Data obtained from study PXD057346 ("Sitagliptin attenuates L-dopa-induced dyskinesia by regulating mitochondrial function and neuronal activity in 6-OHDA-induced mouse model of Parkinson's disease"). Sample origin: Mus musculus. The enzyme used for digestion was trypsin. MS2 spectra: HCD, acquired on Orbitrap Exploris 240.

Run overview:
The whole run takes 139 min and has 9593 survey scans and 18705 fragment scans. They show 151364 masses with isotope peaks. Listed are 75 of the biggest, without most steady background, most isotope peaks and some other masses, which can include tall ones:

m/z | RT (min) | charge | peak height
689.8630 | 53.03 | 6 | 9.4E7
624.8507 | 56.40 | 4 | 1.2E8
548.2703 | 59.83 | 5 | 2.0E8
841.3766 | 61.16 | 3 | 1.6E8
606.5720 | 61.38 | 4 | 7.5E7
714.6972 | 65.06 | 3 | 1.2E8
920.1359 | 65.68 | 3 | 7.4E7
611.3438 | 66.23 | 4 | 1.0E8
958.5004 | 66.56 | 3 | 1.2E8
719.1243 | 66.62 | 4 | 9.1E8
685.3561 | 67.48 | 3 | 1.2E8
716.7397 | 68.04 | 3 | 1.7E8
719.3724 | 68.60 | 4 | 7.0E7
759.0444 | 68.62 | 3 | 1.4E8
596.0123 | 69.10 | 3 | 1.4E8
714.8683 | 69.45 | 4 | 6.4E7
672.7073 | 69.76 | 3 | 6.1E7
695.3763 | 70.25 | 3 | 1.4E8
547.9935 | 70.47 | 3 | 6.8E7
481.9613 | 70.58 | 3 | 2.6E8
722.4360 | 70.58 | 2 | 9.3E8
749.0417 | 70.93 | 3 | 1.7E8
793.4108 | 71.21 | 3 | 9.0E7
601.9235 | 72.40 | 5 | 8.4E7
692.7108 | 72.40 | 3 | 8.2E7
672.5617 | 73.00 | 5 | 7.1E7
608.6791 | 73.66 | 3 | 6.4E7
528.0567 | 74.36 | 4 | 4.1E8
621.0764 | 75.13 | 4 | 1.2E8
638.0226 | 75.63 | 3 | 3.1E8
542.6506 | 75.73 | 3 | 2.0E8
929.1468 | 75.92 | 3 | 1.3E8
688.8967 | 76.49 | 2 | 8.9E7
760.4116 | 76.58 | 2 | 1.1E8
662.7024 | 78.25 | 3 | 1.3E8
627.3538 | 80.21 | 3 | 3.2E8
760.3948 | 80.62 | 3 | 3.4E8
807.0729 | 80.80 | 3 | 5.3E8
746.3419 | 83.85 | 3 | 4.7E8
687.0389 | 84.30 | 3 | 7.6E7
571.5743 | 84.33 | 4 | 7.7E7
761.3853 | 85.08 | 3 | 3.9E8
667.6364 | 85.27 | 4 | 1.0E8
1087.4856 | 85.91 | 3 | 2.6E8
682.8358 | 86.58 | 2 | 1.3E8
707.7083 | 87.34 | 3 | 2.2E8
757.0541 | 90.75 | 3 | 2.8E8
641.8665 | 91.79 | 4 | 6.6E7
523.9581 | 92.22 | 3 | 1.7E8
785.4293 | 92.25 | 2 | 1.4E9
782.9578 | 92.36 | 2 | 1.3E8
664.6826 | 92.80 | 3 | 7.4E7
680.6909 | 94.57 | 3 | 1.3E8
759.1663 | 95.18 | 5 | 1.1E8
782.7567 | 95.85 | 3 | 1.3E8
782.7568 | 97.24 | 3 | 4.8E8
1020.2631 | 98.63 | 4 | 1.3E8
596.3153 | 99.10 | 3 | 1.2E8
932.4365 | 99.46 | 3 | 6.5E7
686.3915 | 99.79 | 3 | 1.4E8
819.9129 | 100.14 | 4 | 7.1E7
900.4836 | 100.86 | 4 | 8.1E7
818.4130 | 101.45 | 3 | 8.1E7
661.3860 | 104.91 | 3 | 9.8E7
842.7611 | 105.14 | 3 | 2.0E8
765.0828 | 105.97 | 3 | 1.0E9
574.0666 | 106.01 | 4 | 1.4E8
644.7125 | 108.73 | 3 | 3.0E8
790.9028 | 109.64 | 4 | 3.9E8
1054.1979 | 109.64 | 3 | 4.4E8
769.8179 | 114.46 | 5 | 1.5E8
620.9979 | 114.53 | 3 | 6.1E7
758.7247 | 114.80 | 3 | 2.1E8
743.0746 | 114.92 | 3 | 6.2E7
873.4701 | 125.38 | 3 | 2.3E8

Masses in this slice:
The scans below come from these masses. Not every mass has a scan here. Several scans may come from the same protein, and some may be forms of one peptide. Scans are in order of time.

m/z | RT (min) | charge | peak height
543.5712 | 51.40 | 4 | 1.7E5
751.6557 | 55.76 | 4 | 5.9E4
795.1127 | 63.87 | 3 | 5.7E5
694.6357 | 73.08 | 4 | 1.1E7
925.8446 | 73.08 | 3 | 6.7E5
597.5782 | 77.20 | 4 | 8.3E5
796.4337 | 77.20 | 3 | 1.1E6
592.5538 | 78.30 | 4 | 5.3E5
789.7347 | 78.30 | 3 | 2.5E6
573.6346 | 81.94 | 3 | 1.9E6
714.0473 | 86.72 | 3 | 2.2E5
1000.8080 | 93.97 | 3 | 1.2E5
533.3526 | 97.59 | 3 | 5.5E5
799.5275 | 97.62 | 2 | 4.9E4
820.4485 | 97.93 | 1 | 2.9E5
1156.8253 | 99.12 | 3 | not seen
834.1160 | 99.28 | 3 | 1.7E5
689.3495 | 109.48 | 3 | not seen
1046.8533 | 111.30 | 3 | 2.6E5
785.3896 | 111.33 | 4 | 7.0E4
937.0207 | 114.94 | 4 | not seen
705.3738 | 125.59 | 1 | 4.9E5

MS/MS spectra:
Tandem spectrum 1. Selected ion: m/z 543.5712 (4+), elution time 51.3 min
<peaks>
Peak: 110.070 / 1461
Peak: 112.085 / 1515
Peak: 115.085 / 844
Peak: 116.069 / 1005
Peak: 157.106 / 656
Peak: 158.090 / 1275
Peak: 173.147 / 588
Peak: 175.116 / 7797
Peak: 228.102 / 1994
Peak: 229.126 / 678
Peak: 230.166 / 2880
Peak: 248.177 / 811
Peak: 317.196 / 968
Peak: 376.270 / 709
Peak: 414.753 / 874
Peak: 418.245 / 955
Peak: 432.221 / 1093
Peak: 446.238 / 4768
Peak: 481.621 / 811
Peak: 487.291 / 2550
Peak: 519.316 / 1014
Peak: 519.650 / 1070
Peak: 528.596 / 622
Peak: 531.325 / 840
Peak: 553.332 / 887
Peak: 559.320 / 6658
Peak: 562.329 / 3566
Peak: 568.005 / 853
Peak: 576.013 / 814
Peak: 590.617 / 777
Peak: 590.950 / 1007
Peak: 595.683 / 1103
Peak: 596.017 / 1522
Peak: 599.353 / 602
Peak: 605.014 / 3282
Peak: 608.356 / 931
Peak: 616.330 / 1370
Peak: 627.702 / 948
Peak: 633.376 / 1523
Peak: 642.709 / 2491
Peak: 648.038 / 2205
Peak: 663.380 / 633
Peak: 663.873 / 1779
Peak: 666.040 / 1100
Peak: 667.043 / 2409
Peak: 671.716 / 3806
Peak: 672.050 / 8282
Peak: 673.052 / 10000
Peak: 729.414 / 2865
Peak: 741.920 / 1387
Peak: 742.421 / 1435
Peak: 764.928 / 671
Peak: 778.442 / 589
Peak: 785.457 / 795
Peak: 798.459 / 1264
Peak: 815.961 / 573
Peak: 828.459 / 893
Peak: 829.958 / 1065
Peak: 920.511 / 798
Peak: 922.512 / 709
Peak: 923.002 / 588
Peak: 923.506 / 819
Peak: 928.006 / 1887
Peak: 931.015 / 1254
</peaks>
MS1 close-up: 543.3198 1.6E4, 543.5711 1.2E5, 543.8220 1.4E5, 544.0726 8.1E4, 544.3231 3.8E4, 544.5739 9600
Matched peaks:
y(1) +R: 175.116
y(4) +QLA: 487.291
y(5) +E: 616.330
y(6) +L: 729.414
y(8)++ +EK(+229.16): 608.356
y(12)+++: 576.013
b(1) +(+229.16)-S: 317.196
b(2) +E: 446.238
b(3) +L: 559.320
b(5)++ +IR: 414.753
b(8)+++ +QEK(+229.16): 481.621
b(9)+++ +L: 519.316
b(10)+++ +E: 562.329
b(11)+++ +Q: 605.014
b(12)+++ +L: 642.709
y(1)-H2O: 157.106
y(1)-NH3: 158.090
y(2)-NH3: 229.126
y(8)-H2O++: 599.353
y(9)-H2O++: 663.380
y(9)-NH3++: 663.873
y(10)-NH3++: 741.920
y(11)-NH3++: 798.459
a(2): 418.245
a(3): 531.325
imm R-NH3: 112.085
intact tag: 230.166
b(9)+++ isotope: 519.650
y(10)-NH3++ isotope: 742.421
Assignment: (+229.16)-SELIRQEK(+229.16)LEQLAR
ID confidence: 0.99

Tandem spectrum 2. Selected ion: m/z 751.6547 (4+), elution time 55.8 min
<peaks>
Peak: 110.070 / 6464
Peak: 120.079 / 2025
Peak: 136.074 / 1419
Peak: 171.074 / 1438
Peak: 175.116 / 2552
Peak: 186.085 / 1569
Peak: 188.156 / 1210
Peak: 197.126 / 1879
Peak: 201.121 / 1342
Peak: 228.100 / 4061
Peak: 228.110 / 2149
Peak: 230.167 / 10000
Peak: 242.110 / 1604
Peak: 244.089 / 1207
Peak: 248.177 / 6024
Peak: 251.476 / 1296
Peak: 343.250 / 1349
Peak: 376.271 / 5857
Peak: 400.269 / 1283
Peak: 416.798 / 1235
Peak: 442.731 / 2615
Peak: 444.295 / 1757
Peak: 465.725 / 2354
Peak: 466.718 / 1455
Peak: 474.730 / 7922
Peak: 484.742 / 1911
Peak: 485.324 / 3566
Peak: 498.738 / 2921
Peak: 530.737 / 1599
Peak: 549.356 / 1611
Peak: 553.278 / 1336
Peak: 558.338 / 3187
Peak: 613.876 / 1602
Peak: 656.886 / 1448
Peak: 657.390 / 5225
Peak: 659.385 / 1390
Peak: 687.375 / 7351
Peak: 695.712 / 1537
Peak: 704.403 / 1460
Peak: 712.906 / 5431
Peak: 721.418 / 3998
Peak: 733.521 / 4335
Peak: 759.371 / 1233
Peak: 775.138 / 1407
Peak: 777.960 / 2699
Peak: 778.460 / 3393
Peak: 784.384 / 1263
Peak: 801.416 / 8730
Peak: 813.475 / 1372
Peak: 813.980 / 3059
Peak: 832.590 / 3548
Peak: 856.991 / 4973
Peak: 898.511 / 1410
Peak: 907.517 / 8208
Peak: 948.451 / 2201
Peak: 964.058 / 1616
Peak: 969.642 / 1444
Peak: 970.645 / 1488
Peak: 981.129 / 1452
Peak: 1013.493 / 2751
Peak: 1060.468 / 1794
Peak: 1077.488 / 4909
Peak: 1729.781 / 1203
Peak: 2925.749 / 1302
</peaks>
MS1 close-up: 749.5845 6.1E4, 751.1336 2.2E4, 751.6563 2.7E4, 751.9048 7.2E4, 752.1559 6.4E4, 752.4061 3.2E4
Matched peaks:
y(1) +K(+229.16): 376.271
y(2) +K(+229.16): 733.521
y(3) +V: 832.590
y(3)++: 416.798
y(4) +H: 969.642
y(4)++: 485.324
y(5)++ +Q: 549.356
y(6)++ +E: 613.876
y(7)++ +S: 657.390
y(8)++ +Q: 721.418
y(9)++ +L: 777.960
y(10)++ +A: 813.475
y(11)++ +S: 856.991
y(12)++ +T: 907.517
y(13)++ +I: 964.058
b(1) +(+229.16)-L: 343.250
b(2) +T: 444.295
b(3) +N: 558.338
b(4) +E: 687.375
b(5) +N: 801.416
b(6) +M(+15.99): 948.451
b(7) +E: 1077.488
y(8)-NH3++: 712.906
y(12)-H2O++: 898.511
b(5)-NH3: 784.384
b(7)-CH4SO: 1013.493
b(7)-NH3: 1060.468
a(4): 659.385
int NE: 244.089
imm H: 110.070
intact tag: 230.167
y(9)++ isotope: 778.460
y(4) isotope: 970.645
Assignment: (+229.16)-LTNENM(+15.99)EITSALQSEQHVK(+229.16)K(+229.16)
ID confidence: 0.99

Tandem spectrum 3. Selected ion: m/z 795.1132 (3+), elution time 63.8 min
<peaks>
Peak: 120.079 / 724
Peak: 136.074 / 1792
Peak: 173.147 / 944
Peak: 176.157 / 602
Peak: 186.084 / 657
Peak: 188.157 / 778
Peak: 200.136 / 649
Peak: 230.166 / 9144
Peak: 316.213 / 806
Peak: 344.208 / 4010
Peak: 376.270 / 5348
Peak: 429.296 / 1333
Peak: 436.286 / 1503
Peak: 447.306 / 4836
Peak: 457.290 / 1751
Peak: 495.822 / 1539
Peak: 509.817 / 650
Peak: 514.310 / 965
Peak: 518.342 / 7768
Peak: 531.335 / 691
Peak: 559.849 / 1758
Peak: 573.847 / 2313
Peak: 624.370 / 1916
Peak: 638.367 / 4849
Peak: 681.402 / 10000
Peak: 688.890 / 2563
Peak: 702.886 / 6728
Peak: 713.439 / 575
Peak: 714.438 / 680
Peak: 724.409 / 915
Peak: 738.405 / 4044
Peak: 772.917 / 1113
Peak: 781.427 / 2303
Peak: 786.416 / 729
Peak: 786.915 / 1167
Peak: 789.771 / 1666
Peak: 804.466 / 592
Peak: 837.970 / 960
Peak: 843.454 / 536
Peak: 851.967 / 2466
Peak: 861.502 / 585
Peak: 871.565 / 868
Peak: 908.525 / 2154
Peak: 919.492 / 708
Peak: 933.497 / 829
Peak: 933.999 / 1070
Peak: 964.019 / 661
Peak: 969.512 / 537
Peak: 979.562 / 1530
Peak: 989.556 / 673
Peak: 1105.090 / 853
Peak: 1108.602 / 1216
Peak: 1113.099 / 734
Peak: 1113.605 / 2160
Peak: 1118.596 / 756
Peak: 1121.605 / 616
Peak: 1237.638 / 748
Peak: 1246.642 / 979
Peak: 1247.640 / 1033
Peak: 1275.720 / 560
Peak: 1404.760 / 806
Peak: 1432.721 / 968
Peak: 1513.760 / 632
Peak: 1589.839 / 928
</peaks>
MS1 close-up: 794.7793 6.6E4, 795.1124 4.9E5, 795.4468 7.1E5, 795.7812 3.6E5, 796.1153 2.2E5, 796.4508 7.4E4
Matched peaks:
y(1) +K(+229.16): 376.270
y(2) +A: 447.306
y(3) +A: 518.342
y(4) +Y: 681.402
y(6) +NI: 908.525
y(7) +A: 979.562
y(8) +E: 1108.602
y(9) +E: 1237.638
y(13)++: 964.019
b(1) +(+229.16)-N: 344.208
b(2) +I: 457.290
b(3) +G: 514.310
b(4) +K(+229.16): 871.565
b(4)++: 436.286
b(5)++ +F: 509.817
b(6)++ +Q: 573.847
b(7) +E: 1275.720
b(7)++: 638.367
b(8) +E: 1404.760
b(8)++: 702.886
b(9)++ +A: 738.405
b(10) +N: 1589.839
b(11)++ +I: 851.967
b(12)++ +Y: 933.497
b(10)-H2O++: 786.416
b(10)-NH3++: 786.915
b(11)-NH3++: 843.454
a(1): 316.213
a(2): 429.296
int AN: 186.084
imm F: 120.079
imm Y: 136.074
intact tag: 230.166
b(12)++ isotope: 933.999
Assignment: (+229.16)-NIGK(+229.16)FQEEANIYAAK(+229.16)
ID confidence: 0.50
Other contenders: (+229.16)-NIGK(+229.16)FQEEANLYAAK(+229.16) (prob. 0.50)

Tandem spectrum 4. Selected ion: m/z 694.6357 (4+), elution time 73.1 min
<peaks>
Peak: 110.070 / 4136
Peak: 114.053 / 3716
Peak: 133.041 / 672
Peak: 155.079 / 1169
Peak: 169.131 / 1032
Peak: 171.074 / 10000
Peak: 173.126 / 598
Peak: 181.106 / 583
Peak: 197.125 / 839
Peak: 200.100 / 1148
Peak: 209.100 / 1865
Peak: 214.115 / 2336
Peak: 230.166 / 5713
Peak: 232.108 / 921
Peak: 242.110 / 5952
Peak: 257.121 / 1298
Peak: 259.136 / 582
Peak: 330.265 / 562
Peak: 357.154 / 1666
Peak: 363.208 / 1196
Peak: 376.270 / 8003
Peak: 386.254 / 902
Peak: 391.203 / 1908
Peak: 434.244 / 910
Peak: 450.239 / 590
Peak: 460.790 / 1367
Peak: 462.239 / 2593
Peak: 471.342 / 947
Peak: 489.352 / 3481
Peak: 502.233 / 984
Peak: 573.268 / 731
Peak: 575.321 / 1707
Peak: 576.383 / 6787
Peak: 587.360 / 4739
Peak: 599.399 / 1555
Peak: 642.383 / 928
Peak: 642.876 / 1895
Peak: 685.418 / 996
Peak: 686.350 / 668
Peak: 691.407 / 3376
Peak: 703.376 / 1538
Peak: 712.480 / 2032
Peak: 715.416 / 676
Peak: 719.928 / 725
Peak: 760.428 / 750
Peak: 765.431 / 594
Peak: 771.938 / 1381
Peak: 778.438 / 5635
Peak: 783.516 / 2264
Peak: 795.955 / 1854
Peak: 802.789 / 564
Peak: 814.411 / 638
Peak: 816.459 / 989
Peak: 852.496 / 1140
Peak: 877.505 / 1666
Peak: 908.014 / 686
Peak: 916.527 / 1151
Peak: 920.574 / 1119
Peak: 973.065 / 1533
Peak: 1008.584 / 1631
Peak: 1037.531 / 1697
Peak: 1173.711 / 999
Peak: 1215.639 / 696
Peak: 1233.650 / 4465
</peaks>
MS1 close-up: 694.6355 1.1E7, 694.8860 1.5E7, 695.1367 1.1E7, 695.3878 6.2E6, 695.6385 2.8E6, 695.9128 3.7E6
Matched peaks:
y(1) +K(+229.16): 376.270
y(2) +L: 489.352
y(3) +S: 576.383
y(4) +D: 691.407
y(5) +S: 778.438
y(6) +V: 877.505
y(7) +C(+57.02): 1037.531
y(9) +PV: 1233.650
y(10)++ +K(+229.16): 795.955
y(11)++ +L: 852.496
y(12)++ +Q: 916.527
y(13)++ +L: 973.065
y(14)++ +A: 1008.584
y(18)+++: 802.789
b(1) +(+42.01)-A: 114.053
b(2) +G: 171.074
b(3) +A: 242.110
b(13)++: 771.938
y(2)-H2O: 471.342
y(5)-H2O: 760.428
y(9)-H2O: 1215.639
y(12)-NH3++: 908.014
a(3): 214.115
int PG: 155.079
int PV-CO: 169.131
int HA-CO: 181.106
int PV: 197.125
int AQ: 200.100
int HA: 209.100
int GAQ: 257.121
int PVC(+57.02): 357.154
int PGVH: 391.203
int HALQ: 450.239
int PGVHA: 462.239
int PGVHAL: 575.321
int QLK(+229.16): 599.399
int LQLK(+229.16): 712.480
imm H: 110.070
imm C(cam): 133.041
intact tag: 230.166
Assignment: (+42.01)-AGAQPGVHALQLK(+229.16)PVC(+57.02)VSDSLK(+229.16)
ID confidence: 0.99

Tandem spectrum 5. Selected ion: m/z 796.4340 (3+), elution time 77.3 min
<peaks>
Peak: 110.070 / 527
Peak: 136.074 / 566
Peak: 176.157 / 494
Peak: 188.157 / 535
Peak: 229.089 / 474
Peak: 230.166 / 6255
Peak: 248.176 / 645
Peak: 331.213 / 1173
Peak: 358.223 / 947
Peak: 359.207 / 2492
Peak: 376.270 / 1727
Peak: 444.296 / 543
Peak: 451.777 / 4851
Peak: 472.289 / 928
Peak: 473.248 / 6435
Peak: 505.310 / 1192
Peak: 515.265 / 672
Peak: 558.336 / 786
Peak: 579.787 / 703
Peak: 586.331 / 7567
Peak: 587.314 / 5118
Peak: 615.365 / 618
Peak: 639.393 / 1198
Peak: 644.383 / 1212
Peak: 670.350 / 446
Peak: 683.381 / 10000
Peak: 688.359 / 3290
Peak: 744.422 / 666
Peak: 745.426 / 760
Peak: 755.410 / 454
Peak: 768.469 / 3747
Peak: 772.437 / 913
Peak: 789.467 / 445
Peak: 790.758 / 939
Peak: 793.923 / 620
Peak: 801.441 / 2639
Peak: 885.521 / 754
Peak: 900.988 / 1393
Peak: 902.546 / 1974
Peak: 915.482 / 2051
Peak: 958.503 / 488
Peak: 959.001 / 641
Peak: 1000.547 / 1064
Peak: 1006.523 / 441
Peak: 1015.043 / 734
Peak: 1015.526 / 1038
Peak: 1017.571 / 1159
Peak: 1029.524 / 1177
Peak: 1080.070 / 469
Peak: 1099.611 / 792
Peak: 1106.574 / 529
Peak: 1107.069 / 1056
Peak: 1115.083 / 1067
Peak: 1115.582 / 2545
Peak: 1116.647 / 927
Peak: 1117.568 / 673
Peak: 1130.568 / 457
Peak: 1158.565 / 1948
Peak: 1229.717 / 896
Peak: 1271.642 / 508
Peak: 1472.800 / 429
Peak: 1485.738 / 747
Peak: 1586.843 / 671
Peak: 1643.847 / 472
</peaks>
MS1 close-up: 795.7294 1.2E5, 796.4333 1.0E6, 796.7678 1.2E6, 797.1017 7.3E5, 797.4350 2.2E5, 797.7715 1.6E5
Matched peaks:
y(1) +K(+229.16): 376.270
y(2) +E: 505.310
y(4) +QR: 789.467
y(5) +L: 902.546
y(5)++: 451.777
y(6) +D: 1017.571
y(7) +V: 1116.647
y(8) +I: 1229.717
y(8)++: 615.365
y(10) +NE: 1472.800
y(11) +N: 1586.843
y(11)++: 793.923
y(13)++ +TL: 900.988
y(14)++ +D: 958.503
y(15)++ +L: 1015.043
b(1) +(+229.16)-E: 359.207
b(2) +L: 472.289
b(3) +D: 587.314
b(4) +T: 688.359
b(5) +L: 801.441
b(6) +N: 915.482
b(7) +N: 1029.524
b(8) +E: 1158.565
b(9) +I: 1271.642
b(11) +VD: 1485.738
y(3)-NH3: 644.383
y(4)-NH3: 772.437
y(5)-NH3: 885.521
y(6)-NH3: 1000.547
y(7)-NH3: 1099.611
b(4)-H2O: 670.350
a(2): 444.296
a(8): 1130.568
prec-NH3+++: 790.758
int NN: 229.089
intact tag: 230.166
y(14)++ isotope: 959.001
Assignment: (+229.16)-ELDTLNNEIVDLQREK(+229.16)
ID confidence: 0.99

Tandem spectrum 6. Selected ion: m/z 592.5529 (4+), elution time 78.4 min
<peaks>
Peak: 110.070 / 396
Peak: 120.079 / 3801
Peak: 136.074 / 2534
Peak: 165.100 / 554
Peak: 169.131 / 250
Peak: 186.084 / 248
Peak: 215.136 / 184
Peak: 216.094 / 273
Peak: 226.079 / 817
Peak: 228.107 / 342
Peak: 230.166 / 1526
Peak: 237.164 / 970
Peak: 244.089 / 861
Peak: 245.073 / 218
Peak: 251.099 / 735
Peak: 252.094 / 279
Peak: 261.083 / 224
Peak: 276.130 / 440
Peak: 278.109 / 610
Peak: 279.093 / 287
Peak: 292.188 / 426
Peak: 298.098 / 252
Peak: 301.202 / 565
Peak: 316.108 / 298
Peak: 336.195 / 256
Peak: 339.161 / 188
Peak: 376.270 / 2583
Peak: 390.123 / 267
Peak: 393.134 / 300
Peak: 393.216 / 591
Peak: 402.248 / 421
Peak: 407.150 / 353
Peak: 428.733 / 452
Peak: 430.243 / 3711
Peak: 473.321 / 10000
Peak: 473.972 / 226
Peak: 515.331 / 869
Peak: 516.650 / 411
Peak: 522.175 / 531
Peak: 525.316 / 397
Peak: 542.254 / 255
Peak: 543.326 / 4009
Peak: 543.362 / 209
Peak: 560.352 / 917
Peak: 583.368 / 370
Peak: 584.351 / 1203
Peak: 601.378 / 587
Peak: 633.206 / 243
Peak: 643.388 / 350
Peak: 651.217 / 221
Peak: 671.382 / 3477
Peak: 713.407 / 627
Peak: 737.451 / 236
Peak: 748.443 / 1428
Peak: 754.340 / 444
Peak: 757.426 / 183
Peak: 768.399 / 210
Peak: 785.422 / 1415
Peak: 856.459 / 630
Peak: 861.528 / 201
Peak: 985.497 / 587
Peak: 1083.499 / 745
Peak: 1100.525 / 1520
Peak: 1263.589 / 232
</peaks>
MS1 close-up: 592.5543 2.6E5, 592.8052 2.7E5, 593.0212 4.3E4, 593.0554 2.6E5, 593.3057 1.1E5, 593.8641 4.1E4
Matched peaks:
y(1) +K(+229.16): 376.270
y(2) +P: 473.321
y(2)++: 237.164
y(3) +Q: 601.378
y(4) +F: 748.443
y(5) +I: 861.528
b(1) +(+229.16)-A: 301.202
b(2) +E: 430.243
b(3) +I: 543.326
b(4) +Q: 671.382
b(5) +N: 785.422
b(6) +A: 856.459
b(7) +E: 985.497
b(8) +D: 1100.525
b(9) +Y: 1263.589
y(3)-H2O: 583.368
y(3)-NH3: 584.351
b(3)-H2O: 525.316
b(5)-NH3: 768.399
b(8)-NH3: 1083.499
a(2): 402.248
a(3): 515.331
a(4): 643.388
a(5): 757.426
int NA: 186.084
int NE-CO: 216.094
int NE-H2O: 226.079
int NE: 244.089
int ED: 245.073
int DY-CO: 251.099
int FQ: 276.130
int YN: 278.109
int DY: 279.093
int AED-H2O: 298.098
int AED: 316.108
int DYN: 393.134
int YNE: 407.150
int EDYN: 522.175
imm F: 120.079
imm Y: 136.074
intact tag: 230.166
Assignment: (+229.16)-AEIQNAEDYNEIFQPK(+229.16)
ID confidence: 0.99

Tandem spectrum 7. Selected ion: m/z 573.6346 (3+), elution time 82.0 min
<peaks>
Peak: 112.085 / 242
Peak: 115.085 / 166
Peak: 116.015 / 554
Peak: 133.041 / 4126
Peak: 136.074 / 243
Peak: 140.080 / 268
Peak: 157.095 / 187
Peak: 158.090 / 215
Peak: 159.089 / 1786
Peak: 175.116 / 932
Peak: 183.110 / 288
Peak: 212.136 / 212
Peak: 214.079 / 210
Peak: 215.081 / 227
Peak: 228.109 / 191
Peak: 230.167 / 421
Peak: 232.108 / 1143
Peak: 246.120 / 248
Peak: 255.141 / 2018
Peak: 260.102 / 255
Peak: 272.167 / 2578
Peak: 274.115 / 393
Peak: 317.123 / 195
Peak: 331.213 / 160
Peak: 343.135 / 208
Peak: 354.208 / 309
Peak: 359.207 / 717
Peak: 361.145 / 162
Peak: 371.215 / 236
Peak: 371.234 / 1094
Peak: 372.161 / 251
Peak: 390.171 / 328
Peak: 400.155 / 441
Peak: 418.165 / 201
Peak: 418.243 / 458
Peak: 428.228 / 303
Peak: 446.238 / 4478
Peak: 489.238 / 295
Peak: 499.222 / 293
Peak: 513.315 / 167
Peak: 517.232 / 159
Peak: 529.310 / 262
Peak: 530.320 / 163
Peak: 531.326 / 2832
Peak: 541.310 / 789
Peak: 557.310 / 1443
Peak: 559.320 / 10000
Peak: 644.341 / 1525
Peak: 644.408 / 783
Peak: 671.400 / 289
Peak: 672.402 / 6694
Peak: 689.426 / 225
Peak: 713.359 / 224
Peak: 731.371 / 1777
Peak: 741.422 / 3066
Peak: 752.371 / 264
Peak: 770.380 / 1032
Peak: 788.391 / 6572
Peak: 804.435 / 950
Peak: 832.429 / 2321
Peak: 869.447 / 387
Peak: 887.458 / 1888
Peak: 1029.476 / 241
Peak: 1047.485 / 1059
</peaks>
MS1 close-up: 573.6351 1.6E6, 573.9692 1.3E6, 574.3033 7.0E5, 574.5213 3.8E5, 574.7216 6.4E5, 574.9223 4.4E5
Matched peaks:
y(1) +R: 175.116
y(2) +P: 272.167
y(3) +V: 371.234
y(4) +W: 557.310
y(5) +S: 644.341
y(6) +S: 731.371
y(7) +G: 788.391
y(8) +V: 887.458
y(9) +C(+57.02): 1047.485
b(1) +(+229.16)-E: 359.207
b(2) +S: 446.238
b(3) +I: 559.320
b(4) +I: 672.402
b(5) +C(+57.02): 832.429
y(1)-NH3: 158.090
y(2)-NH3: 255.141
y(3)-NH3: 354.208
y(6)-H2O: 713.359
y(7)-H2O: 770.380
y(8)-H2O: 869.447
y(9)-H2O: 1029.476
b(2)-H2O: 428.228
b(3)-H2O: 541.310
a(1): 331.213
a(2): 418.243
a(3): 531.326
a(4): 644.408
a(5): 804.435
int VG: 157.095
int C(+57.02)V-CO: 232.108
int SW-CO: 246.120
int C(+57.02)V: 260.102
int SW: 274.115
int C(+57.02)VG: 317.123
int SSW-H2O: 343.135
int SSW: 361.145
int GSSW: 418.165
imm R-NH3: 112.085
imm C(cam): 133.041
imm W: 159.089
intact tag: 230.167
Assignment: (+229.16)-ESIIC(+57.02)VGSSWVPR
ID confidence: 0.99

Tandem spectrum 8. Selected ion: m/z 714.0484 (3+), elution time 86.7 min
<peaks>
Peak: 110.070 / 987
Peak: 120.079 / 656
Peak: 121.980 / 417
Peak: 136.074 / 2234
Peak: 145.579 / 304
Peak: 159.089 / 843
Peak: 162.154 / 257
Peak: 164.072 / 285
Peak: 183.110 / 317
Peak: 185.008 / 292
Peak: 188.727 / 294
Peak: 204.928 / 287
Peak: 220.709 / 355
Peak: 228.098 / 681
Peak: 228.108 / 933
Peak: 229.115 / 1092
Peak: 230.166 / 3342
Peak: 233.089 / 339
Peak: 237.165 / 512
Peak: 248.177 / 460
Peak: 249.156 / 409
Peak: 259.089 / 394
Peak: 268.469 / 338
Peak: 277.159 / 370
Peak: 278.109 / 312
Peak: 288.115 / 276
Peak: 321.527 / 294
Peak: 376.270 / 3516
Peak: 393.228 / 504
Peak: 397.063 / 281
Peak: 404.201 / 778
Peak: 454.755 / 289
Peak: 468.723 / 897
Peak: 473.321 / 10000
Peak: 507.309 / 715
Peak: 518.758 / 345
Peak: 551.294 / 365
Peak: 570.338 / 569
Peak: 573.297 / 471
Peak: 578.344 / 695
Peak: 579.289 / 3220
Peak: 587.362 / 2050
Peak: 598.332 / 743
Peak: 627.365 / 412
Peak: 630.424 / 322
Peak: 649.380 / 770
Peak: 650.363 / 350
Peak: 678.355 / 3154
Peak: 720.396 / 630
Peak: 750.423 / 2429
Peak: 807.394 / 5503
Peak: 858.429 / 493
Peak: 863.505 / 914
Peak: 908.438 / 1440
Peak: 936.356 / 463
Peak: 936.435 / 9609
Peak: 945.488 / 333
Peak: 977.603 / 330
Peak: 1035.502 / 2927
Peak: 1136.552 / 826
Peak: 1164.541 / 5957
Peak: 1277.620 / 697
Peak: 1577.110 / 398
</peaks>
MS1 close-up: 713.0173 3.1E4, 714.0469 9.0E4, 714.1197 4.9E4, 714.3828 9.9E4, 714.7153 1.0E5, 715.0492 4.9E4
Matched peaks:
y(1) +K(+229.16): 376.270
y(2) +P: 473.321
y(2)++: 237.165
y(3) +N: 587.362
y(4) +Y: 750.423
y(5) +L: 863.505
b(1) +(+229.16)-Y: 393.228
b(3) +GE: 579.289
b(4) +V: 678.355
b(5) +E: 807.394
b(6) +E: 936.435
b(7) +V: 1035.502
b(8) +E: 1164.541
b(9) +I: 1277.620
y(3)-NH3: 570.338
a(3): 551.294
a(4): 650.363
a(6): 908.438
a(8): 1136.552
int EV: 229.115
int EE: 259.089
int YN: 278.109
imm Y: 136.074
intact tag: 230.166
Assignment: (+229.16)-YGEVEEVEILYNPK(+229.16)
ID confidence: 0.99

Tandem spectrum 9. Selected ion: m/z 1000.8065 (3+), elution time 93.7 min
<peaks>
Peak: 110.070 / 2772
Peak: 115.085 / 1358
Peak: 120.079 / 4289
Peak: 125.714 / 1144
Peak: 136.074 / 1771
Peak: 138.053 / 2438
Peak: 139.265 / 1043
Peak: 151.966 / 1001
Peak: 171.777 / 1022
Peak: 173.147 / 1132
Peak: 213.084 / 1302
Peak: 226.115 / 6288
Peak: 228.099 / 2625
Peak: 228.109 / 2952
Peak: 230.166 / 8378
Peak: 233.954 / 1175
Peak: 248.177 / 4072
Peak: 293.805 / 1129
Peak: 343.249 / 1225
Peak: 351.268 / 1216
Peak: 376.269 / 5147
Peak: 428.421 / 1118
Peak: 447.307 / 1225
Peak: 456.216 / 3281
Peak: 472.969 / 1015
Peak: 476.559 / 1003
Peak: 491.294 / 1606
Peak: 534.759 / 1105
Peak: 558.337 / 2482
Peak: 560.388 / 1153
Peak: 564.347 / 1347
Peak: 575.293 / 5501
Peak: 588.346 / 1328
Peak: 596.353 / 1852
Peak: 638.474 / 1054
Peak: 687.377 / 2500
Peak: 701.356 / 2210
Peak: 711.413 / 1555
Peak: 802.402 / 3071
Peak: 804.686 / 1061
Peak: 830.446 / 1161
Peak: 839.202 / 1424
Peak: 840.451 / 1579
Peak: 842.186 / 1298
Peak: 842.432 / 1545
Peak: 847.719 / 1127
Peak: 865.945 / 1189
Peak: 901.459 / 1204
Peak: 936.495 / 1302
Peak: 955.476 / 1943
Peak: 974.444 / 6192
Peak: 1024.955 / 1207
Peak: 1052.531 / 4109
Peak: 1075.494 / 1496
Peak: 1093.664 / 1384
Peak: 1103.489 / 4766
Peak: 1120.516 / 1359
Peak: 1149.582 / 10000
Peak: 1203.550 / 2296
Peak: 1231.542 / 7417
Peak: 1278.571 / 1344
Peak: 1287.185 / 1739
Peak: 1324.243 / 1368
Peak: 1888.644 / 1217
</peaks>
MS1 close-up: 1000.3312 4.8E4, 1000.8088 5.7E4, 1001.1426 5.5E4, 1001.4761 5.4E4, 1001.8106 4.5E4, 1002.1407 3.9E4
Matched peaks:
y(1) +K(+229.16): 376.269
y(3) +TS: 564.347
y(4) +F: 711.413
y(5) +E: 840.451
y(6) +D: 955.476
y(7) +P: 1052.531
y(8) +P: 1149.582
y(8)++: 575.293
b(1) +(+229.16)-I: 343.249
b(3) +SQ: 558.337
b(4) +E: 687.377
b(5) +D: 802.402
b(7) +GD: 974.444
b(8) +E: 1103.489
b(9) +Q: 1231.542
a(8): 1075.494
a(9): 1203.550
int PD: 213.084
int QP: 226.115
imm F: 120.079
intact tag: 230.166
Assignment: (+229.16)-ISQEDGDEQPQFTFPPDEFTSK(+229.16)
ID confidence: 0.99

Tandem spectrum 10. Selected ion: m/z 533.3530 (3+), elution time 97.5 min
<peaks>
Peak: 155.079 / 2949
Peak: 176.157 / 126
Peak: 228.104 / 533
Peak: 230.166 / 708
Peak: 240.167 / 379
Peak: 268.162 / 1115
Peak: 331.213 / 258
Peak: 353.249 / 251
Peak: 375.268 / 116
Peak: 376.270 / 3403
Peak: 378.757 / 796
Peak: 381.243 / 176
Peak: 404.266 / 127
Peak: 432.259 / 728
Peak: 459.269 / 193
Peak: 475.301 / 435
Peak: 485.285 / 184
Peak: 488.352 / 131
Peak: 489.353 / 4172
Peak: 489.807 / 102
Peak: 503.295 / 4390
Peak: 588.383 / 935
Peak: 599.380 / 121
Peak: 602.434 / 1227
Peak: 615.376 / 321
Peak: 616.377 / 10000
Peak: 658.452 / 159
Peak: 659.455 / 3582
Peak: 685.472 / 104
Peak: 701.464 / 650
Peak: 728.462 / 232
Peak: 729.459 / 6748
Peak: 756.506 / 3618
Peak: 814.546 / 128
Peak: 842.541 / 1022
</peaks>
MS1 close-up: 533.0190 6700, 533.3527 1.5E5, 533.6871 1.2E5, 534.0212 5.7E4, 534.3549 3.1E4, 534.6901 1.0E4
Matched peaks:
y(1) +K(+229.16): 376.270
y(2) +I: 489.353
y(3) +I: 602.434
y(4) +G: 659.455
y(5) +P: 756.506
y(5)++: 378.757
b(1) +(+229.16)-T: 331.213
b(2) +T: 432.259
b(3) +A: 503.295
b(4) +L: 616.377
b(5) +L: 729.459
b(6) +L: 842.541
b(3)-H2O: 485.285
a(2): 404.266
a(3): 475.301
a(4): 588.383
a(5): 701.464
a(6): 814.546
int PG: 155.079
int LPG: 268.162
int LLPG: 381.243
intact tag: 230.166
Assignment: (+229.16)-TTALLLPGIIK(+229.16)
ID confidence: 0.99

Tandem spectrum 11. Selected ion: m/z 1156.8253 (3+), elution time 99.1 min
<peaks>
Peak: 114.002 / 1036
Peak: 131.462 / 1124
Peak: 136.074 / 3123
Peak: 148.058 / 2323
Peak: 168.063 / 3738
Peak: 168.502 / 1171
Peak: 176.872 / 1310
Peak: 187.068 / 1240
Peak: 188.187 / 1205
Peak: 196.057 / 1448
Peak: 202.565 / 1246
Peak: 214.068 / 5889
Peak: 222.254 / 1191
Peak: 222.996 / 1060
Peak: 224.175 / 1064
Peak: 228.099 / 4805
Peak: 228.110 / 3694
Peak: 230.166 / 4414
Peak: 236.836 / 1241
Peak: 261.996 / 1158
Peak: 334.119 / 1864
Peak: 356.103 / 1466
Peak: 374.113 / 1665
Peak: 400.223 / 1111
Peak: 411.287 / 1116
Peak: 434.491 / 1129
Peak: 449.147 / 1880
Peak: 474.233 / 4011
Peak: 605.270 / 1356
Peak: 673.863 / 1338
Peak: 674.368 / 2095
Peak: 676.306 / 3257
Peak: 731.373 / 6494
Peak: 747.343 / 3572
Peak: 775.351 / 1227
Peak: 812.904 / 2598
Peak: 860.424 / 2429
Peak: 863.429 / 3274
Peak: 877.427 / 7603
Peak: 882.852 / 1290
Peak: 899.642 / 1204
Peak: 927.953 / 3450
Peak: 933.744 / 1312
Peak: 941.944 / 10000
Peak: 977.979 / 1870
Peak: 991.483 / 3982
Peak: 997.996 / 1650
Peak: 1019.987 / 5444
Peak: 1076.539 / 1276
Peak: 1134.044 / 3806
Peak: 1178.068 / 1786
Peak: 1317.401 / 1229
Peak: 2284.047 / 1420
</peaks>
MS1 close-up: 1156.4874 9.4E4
Matched peaks:
y(1) +E: 148.058
y(3) +GE: 334.119
b(2) +(+229.16)-ED: 474.233
b(3) +M: 605.270
b(4) +A: 676.306
b(5) +A: 747.343
b(6) +L: 860.424
b(8)++ +EK(+229.16): 673.863
b(9)++ +D: 731.373
b(10)++ +Y: 812.904
b(11)++ +E: 877.427
b(12)++ +E: 941.944
b(13)++ +V: 991.483
b(14)++ +G: 1019.987
b(15)++ +I: 1076.539
b(16)++ +D: 1134.044
int EG: 187.068
int EDE-H2O: 356.103
int EDE: 374.113
imm Y: 136.074
intact tag: 230.166
b(8)++ isotope: 674.368
Assignment: (+229.16)-EDMAALEK(+229.16)DYEEVGIDSYEDEDEGEE picked at isotope +1
ID confidence: 0.99

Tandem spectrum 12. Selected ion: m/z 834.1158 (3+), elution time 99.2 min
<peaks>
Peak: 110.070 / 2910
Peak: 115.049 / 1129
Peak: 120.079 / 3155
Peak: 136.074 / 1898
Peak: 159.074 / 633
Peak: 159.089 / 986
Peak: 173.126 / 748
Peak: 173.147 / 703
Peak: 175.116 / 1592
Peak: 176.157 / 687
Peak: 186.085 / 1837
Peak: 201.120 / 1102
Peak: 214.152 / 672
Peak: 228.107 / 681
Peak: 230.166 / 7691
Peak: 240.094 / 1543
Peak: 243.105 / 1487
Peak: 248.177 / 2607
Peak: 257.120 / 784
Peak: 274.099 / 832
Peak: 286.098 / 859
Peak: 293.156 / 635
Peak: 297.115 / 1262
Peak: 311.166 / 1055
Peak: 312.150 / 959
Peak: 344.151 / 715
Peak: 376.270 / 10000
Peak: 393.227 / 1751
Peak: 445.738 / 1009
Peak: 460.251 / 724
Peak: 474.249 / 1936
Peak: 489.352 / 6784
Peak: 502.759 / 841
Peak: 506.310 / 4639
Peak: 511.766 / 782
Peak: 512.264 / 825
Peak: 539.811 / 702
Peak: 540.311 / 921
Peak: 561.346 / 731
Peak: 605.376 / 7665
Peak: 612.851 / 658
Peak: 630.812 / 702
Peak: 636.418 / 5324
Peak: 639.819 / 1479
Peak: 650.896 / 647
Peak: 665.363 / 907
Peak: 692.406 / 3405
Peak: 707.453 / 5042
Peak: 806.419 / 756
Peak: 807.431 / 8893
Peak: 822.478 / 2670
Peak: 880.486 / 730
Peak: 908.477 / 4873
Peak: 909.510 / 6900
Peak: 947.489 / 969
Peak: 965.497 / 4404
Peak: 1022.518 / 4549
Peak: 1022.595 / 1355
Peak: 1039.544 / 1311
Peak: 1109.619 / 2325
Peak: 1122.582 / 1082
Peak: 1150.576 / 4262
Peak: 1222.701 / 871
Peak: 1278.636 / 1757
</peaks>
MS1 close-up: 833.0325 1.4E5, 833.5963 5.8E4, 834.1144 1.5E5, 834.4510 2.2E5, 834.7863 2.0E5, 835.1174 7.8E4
Matched peaks:
y(1) +K(+229.16): 376.270
y(2) +I: 489.352
y(3) +F: 636.418
y(4) +A: 707.453
y(5) +D: 822.478
y(6) +S: 909.510
y(7) +I: 1022.595
y(8) +S: 1109.619
y(9) +L: 1222.701
b(1) +(+229.16)-Y: 393.227
b(2) +L: 506.310
b(3) +V: 605.376
b(4) +S: 692.406
b(5) +D: 807.431
b(6) +T: 908.477
b(7) +G: 965.497
b(8) +G: 1022.518
b(9) +Q: 1150.576
b(10) +Q: 1278.636
b(7)-H2O: 947.489
a(6): 880.486
a(9): 1122.582
int GG: 115.049
int TG: 159.074
int LS-CO: 173.126
int GQ: 186.085
int LS: 201.120
int GGQ: 243.105
int QQ: 257.120
int DTG: 274.099
int TGGQ: 344.151
imm F: 120.079
imm Y: 136.074
intact tag: 230.166
Assignment: (+229.16)-YLVSDTGGQQLSISDAFIK(+229.16)
ID confidence: 0.99

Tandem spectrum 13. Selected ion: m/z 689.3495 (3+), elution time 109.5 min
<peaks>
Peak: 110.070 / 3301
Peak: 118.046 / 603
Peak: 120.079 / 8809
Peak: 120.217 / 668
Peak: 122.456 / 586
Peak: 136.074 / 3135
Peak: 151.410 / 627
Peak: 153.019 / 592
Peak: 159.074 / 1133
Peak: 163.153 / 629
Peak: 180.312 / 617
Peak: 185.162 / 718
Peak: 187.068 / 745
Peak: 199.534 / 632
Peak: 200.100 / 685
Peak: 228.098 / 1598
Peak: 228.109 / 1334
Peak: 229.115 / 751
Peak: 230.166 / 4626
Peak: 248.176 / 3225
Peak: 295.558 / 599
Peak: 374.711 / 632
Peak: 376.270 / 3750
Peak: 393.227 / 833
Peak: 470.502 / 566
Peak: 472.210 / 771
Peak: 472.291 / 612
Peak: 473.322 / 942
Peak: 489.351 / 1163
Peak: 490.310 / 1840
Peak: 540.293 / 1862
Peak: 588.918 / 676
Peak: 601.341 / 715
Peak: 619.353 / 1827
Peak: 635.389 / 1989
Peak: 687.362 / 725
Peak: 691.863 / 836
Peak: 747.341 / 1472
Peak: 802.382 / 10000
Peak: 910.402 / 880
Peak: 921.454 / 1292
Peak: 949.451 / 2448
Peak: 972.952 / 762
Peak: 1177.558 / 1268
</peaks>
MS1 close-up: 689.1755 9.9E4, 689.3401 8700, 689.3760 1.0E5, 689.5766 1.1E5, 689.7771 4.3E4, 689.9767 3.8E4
Matched peaks:
y(1) +K(+229.16): 376.270
y(2) +N: 490.310
y(3) +E: 619.353
b(1) +(+229.16)-Y: 393.227
b(2) +F: 540.293
b(3) +F: 687.362
b(4) +D: 802.382
b(5) +F: 949.451
b(7) +LD: 1177.558
y(3)-H2O: 601.341
a(5): 921.454
int DA-CO: 159.074
int DA: 187.068
int AQ: 200.100
int LD: 229.115
imm F: 120.079
imm Y: 136.074
intact tag: 230.166
Assignment: (+229.16)-YFFDFLDAQAENK(+229.16)
ID confidence: 0.99

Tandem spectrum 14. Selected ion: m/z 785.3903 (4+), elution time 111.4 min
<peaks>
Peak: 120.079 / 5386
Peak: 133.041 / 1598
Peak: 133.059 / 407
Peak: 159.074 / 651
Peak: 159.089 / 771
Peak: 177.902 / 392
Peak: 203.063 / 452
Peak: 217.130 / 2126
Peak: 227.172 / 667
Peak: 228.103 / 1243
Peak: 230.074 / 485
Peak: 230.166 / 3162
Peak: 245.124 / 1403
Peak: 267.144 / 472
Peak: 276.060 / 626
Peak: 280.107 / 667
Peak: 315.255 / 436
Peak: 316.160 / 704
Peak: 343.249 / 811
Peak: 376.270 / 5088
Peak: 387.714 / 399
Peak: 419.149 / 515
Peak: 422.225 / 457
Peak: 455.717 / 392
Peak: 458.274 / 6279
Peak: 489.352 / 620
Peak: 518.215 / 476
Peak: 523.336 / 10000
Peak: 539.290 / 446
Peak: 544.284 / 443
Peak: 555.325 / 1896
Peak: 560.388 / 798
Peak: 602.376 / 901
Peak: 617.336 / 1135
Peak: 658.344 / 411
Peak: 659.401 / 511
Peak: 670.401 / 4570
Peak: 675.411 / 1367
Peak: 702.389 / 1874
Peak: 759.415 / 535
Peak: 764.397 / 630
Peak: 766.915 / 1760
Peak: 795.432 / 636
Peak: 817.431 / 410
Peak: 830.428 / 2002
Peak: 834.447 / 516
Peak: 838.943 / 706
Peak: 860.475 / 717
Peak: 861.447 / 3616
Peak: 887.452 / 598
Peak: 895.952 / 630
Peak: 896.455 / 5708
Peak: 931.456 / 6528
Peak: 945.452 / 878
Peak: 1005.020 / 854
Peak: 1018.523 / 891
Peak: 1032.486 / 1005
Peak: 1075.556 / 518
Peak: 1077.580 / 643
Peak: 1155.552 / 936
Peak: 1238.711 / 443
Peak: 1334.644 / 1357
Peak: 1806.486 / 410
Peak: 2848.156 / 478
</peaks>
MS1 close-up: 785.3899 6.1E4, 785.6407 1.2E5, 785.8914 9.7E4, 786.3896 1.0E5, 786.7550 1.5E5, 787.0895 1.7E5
Matched peaks:
y(1) +K(+229.16): 376.270
y(2) +F: 523.336
y(3) +F: 670.401
y(4) +C(+57.02): 830.428
y(5) +D: 945.452
y(6) +S: 1032.486
b(1) +(+229.16)-I: 343.249
b(2) +D: 458.274
b(3) +P: 555.325
b(4) +F: 702.389
b(5) +G: 759.415
b(7) +GD: 931.456
b(10)++ +PFK(+229.16): 766.915
b(11)++ +G: 795.432
b(12)++ +S: 838.943
b(13)++ +D: 896.455
b(15)++ +PF: 1018.523
b(13)-H2O++: 887.452
a(1): 315.255
int AS: 159.074
int SD: 203.063
int PF-CO: 217.130
int GGD: 230.074
int PF: 245.124
int DC(+57.02): 276.060
int PFA: 316.160
int PFASD: 518.215
int PFK(+229.16): 602.376
int K(+229.16)GSD: 617.336
int PFK(+229.16)G: 659.401
int PFK(+229.16)GSD: 861.447
imm F: 120.079
imm C(cam): 133.041
intact tag: 230.166
Assignment: (+229.16)-IDPFGGDPFK(+229.16)GSDPFASDC(+57.02)FFK(+229.16)
ID confidence: 0.99

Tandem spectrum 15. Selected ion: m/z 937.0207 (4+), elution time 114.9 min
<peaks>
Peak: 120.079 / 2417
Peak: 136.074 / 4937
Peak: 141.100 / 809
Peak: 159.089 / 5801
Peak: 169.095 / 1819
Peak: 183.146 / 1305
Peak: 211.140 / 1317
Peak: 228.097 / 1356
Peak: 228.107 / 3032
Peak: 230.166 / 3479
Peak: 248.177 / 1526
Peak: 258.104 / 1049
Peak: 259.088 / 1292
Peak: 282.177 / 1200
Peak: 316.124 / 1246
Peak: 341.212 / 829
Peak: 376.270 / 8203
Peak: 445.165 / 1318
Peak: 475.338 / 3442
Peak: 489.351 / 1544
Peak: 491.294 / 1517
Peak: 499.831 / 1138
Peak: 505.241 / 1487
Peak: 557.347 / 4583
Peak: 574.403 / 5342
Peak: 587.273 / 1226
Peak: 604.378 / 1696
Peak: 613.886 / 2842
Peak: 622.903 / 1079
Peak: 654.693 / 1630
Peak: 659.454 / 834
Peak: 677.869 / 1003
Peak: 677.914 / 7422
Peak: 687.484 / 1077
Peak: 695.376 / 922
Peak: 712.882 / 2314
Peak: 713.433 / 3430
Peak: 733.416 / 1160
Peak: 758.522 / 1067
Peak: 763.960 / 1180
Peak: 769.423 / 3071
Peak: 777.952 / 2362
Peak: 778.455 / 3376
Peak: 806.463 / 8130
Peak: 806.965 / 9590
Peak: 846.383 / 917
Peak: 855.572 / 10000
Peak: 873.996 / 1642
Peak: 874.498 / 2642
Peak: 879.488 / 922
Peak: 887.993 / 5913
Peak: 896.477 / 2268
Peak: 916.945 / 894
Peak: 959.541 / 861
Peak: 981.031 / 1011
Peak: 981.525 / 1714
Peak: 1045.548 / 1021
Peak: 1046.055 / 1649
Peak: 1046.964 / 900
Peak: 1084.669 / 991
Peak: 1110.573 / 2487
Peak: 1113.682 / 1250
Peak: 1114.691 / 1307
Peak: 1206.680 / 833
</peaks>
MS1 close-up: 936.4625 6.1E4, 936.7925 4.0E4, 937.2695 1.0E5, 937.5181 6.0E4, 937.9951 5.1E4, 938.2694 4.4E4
Matched peaks:
y(1) +K(+229.16): 376.270
y(2) +V: 475.338
y(3) +V: 574.403
y(4) +I: 687.484
y(5) +A: 758.522
y(6) +P: 855.572
y(8) +TQ: 1084.669
y(12)++: 763.960
b(5)++: 499.831
b(6) +D: 1113.682
b(6)++: 557.347
b(7)++ +L: 613.886
b(8)++ +Q: 677.914
b(9)++ +A: 713.433
b(10)++ +E: 777.952
b(11)++ +G: 806.463
b(12)++ +Y: 887.993
b(13)++ +W: 981.031
b(14)++ +E: 1045.548
b(12)-NH3++: 879.488
int PA-CO: 141.100
int PA: 169.095
int AEG: 258.104
int EE: 259.088
int PAI: 282.177
int WE: 316.124
int QVI: 341.212
int WEE: 445.165
imm Y: 136.074
imm W: 159.089
intact tag: 230.166
b(10)++ isotope: 778.455
b(11)++ isotope: 806.965
b(13)++ isotope: 981.525
b(14)++ isotope: 1046.055
b(6) isotope: 1114.691
Assignment: (+229.16)-K(+229.16)AQVIDLQAEGYWEELLDTTQPAIVVK(+229.16)
ID confidence: 0.99

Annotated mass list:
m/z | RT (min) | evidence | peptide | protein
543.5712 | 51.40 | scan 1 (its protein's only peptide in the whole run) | (+229.16)-SELIRQEK(+229.16)LEQLAR | Sptb (rests on one peptide)
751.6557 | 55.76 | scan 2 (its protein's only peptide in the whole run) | (+229.16)-LTNENM(+15.99)EITSALQSEQHVK(+229.16)K(+229.16) | Golga2 (rests on one peptide)
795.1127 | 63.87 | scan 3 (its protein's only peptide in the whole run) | (+229.16)-NIGK(+229.16)FQEEANIYAAK(+229.16) (I or L uncertain) | Pbx1 (or a close relative) (rests on one peptide)
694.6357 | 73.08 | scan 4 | (+42.01)-AGAQPGVHALQLK(+229.16)PVC(+57.02)VSDSLK(+229.16) | Plcb1
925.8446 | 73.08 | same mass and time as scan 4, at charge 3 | (+42.01)-AGAQPGVHALQLK(+229.16)PVC(+57.02)VSDSLK(+229.16) | Plcb1
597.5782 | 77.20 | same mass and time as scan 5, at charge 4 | (+229.16)-ELDTLNNEIVDLQREK(+229.16) | Eps15
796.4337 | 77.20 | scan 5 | (+229.16)-ELDTLNNEIVDLQREK(+229.16) | Eps15
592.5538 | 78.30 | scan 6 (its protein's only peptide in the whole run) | (+229.16)-AEIQNAEDYNEIFQPK(+229.16) | Katnb1 (rests on one peptide)
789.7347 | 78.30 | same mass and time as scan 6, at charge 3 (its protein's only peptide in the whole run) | (+229.16)-AEIQNAEDYNEIFQPK(+229.16) | Katnb1 (rests on one peptide)
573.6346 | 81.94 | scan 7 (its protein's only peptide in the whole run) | (+229.16)-ESIIC(+57.02)VGSSWVPR | Lgi2 (rests on one peptide)
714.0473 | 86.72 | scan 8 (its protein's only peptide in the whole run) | (+229.16)-YGEVEEVEILYNPK(+229.16) | Setd1b (rests on one peptide)
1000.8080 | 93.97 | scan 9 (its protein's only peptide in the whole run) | (+229.16)-ISQEDGDEQPQFTFPPDEFTSK(+229.16) | Hectd1 (rests on one peptide)
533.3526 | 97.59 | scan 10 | (+229.16)-TTALLLPGIIK(+229.16) | Gucy1a1
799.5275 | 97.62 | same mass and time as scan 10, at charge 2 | (+229.16)-TTALLLPGIIK(+229.16) | Gucy1a1
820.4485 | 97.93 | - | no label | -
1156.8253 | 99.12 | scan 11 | (+229.16)-EDMAALEK(+229.16)DYEEVGIDSYEDEDEGEE picked at isotope +1 | Tuba4a
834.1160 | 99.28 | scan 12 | (+229.16)-YLVSDTGGQQLSISDAFIK(+229.16) | Pikfyve
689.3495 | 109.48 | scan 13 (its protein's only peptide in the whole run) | (+229.16)-YFFDFLDAQAENK(+229.16) | Plxnc1 (rests on one peptide)
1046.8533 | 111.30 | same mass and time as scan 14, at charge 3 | (+229.16)-IDPFGGDPFK(+229.16)GSDPFASDC(+57.02)FFK(+229.16) | Eps15
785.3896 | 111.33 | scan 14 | (+229.16)-IDPFGGDPFK(+229.16)GSDPFASDC(+57.02)FFK(+229.16) | Eps15
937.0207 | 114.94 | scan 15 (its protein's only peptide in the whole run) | (+229.16)-K(+229.16)AQVIDLQAEGYWEELLDTTQPAIVVK(+229.16) | Fbxo2 (rests on one peptide)
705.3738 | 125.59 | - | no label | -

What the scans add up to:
- Scans 5 and 14: 2 peptides of Epidermal growth factor receptor substrate 15 (Eps15, P42567). These scans cover residues 334-349 and 639-660 of its 897 residues.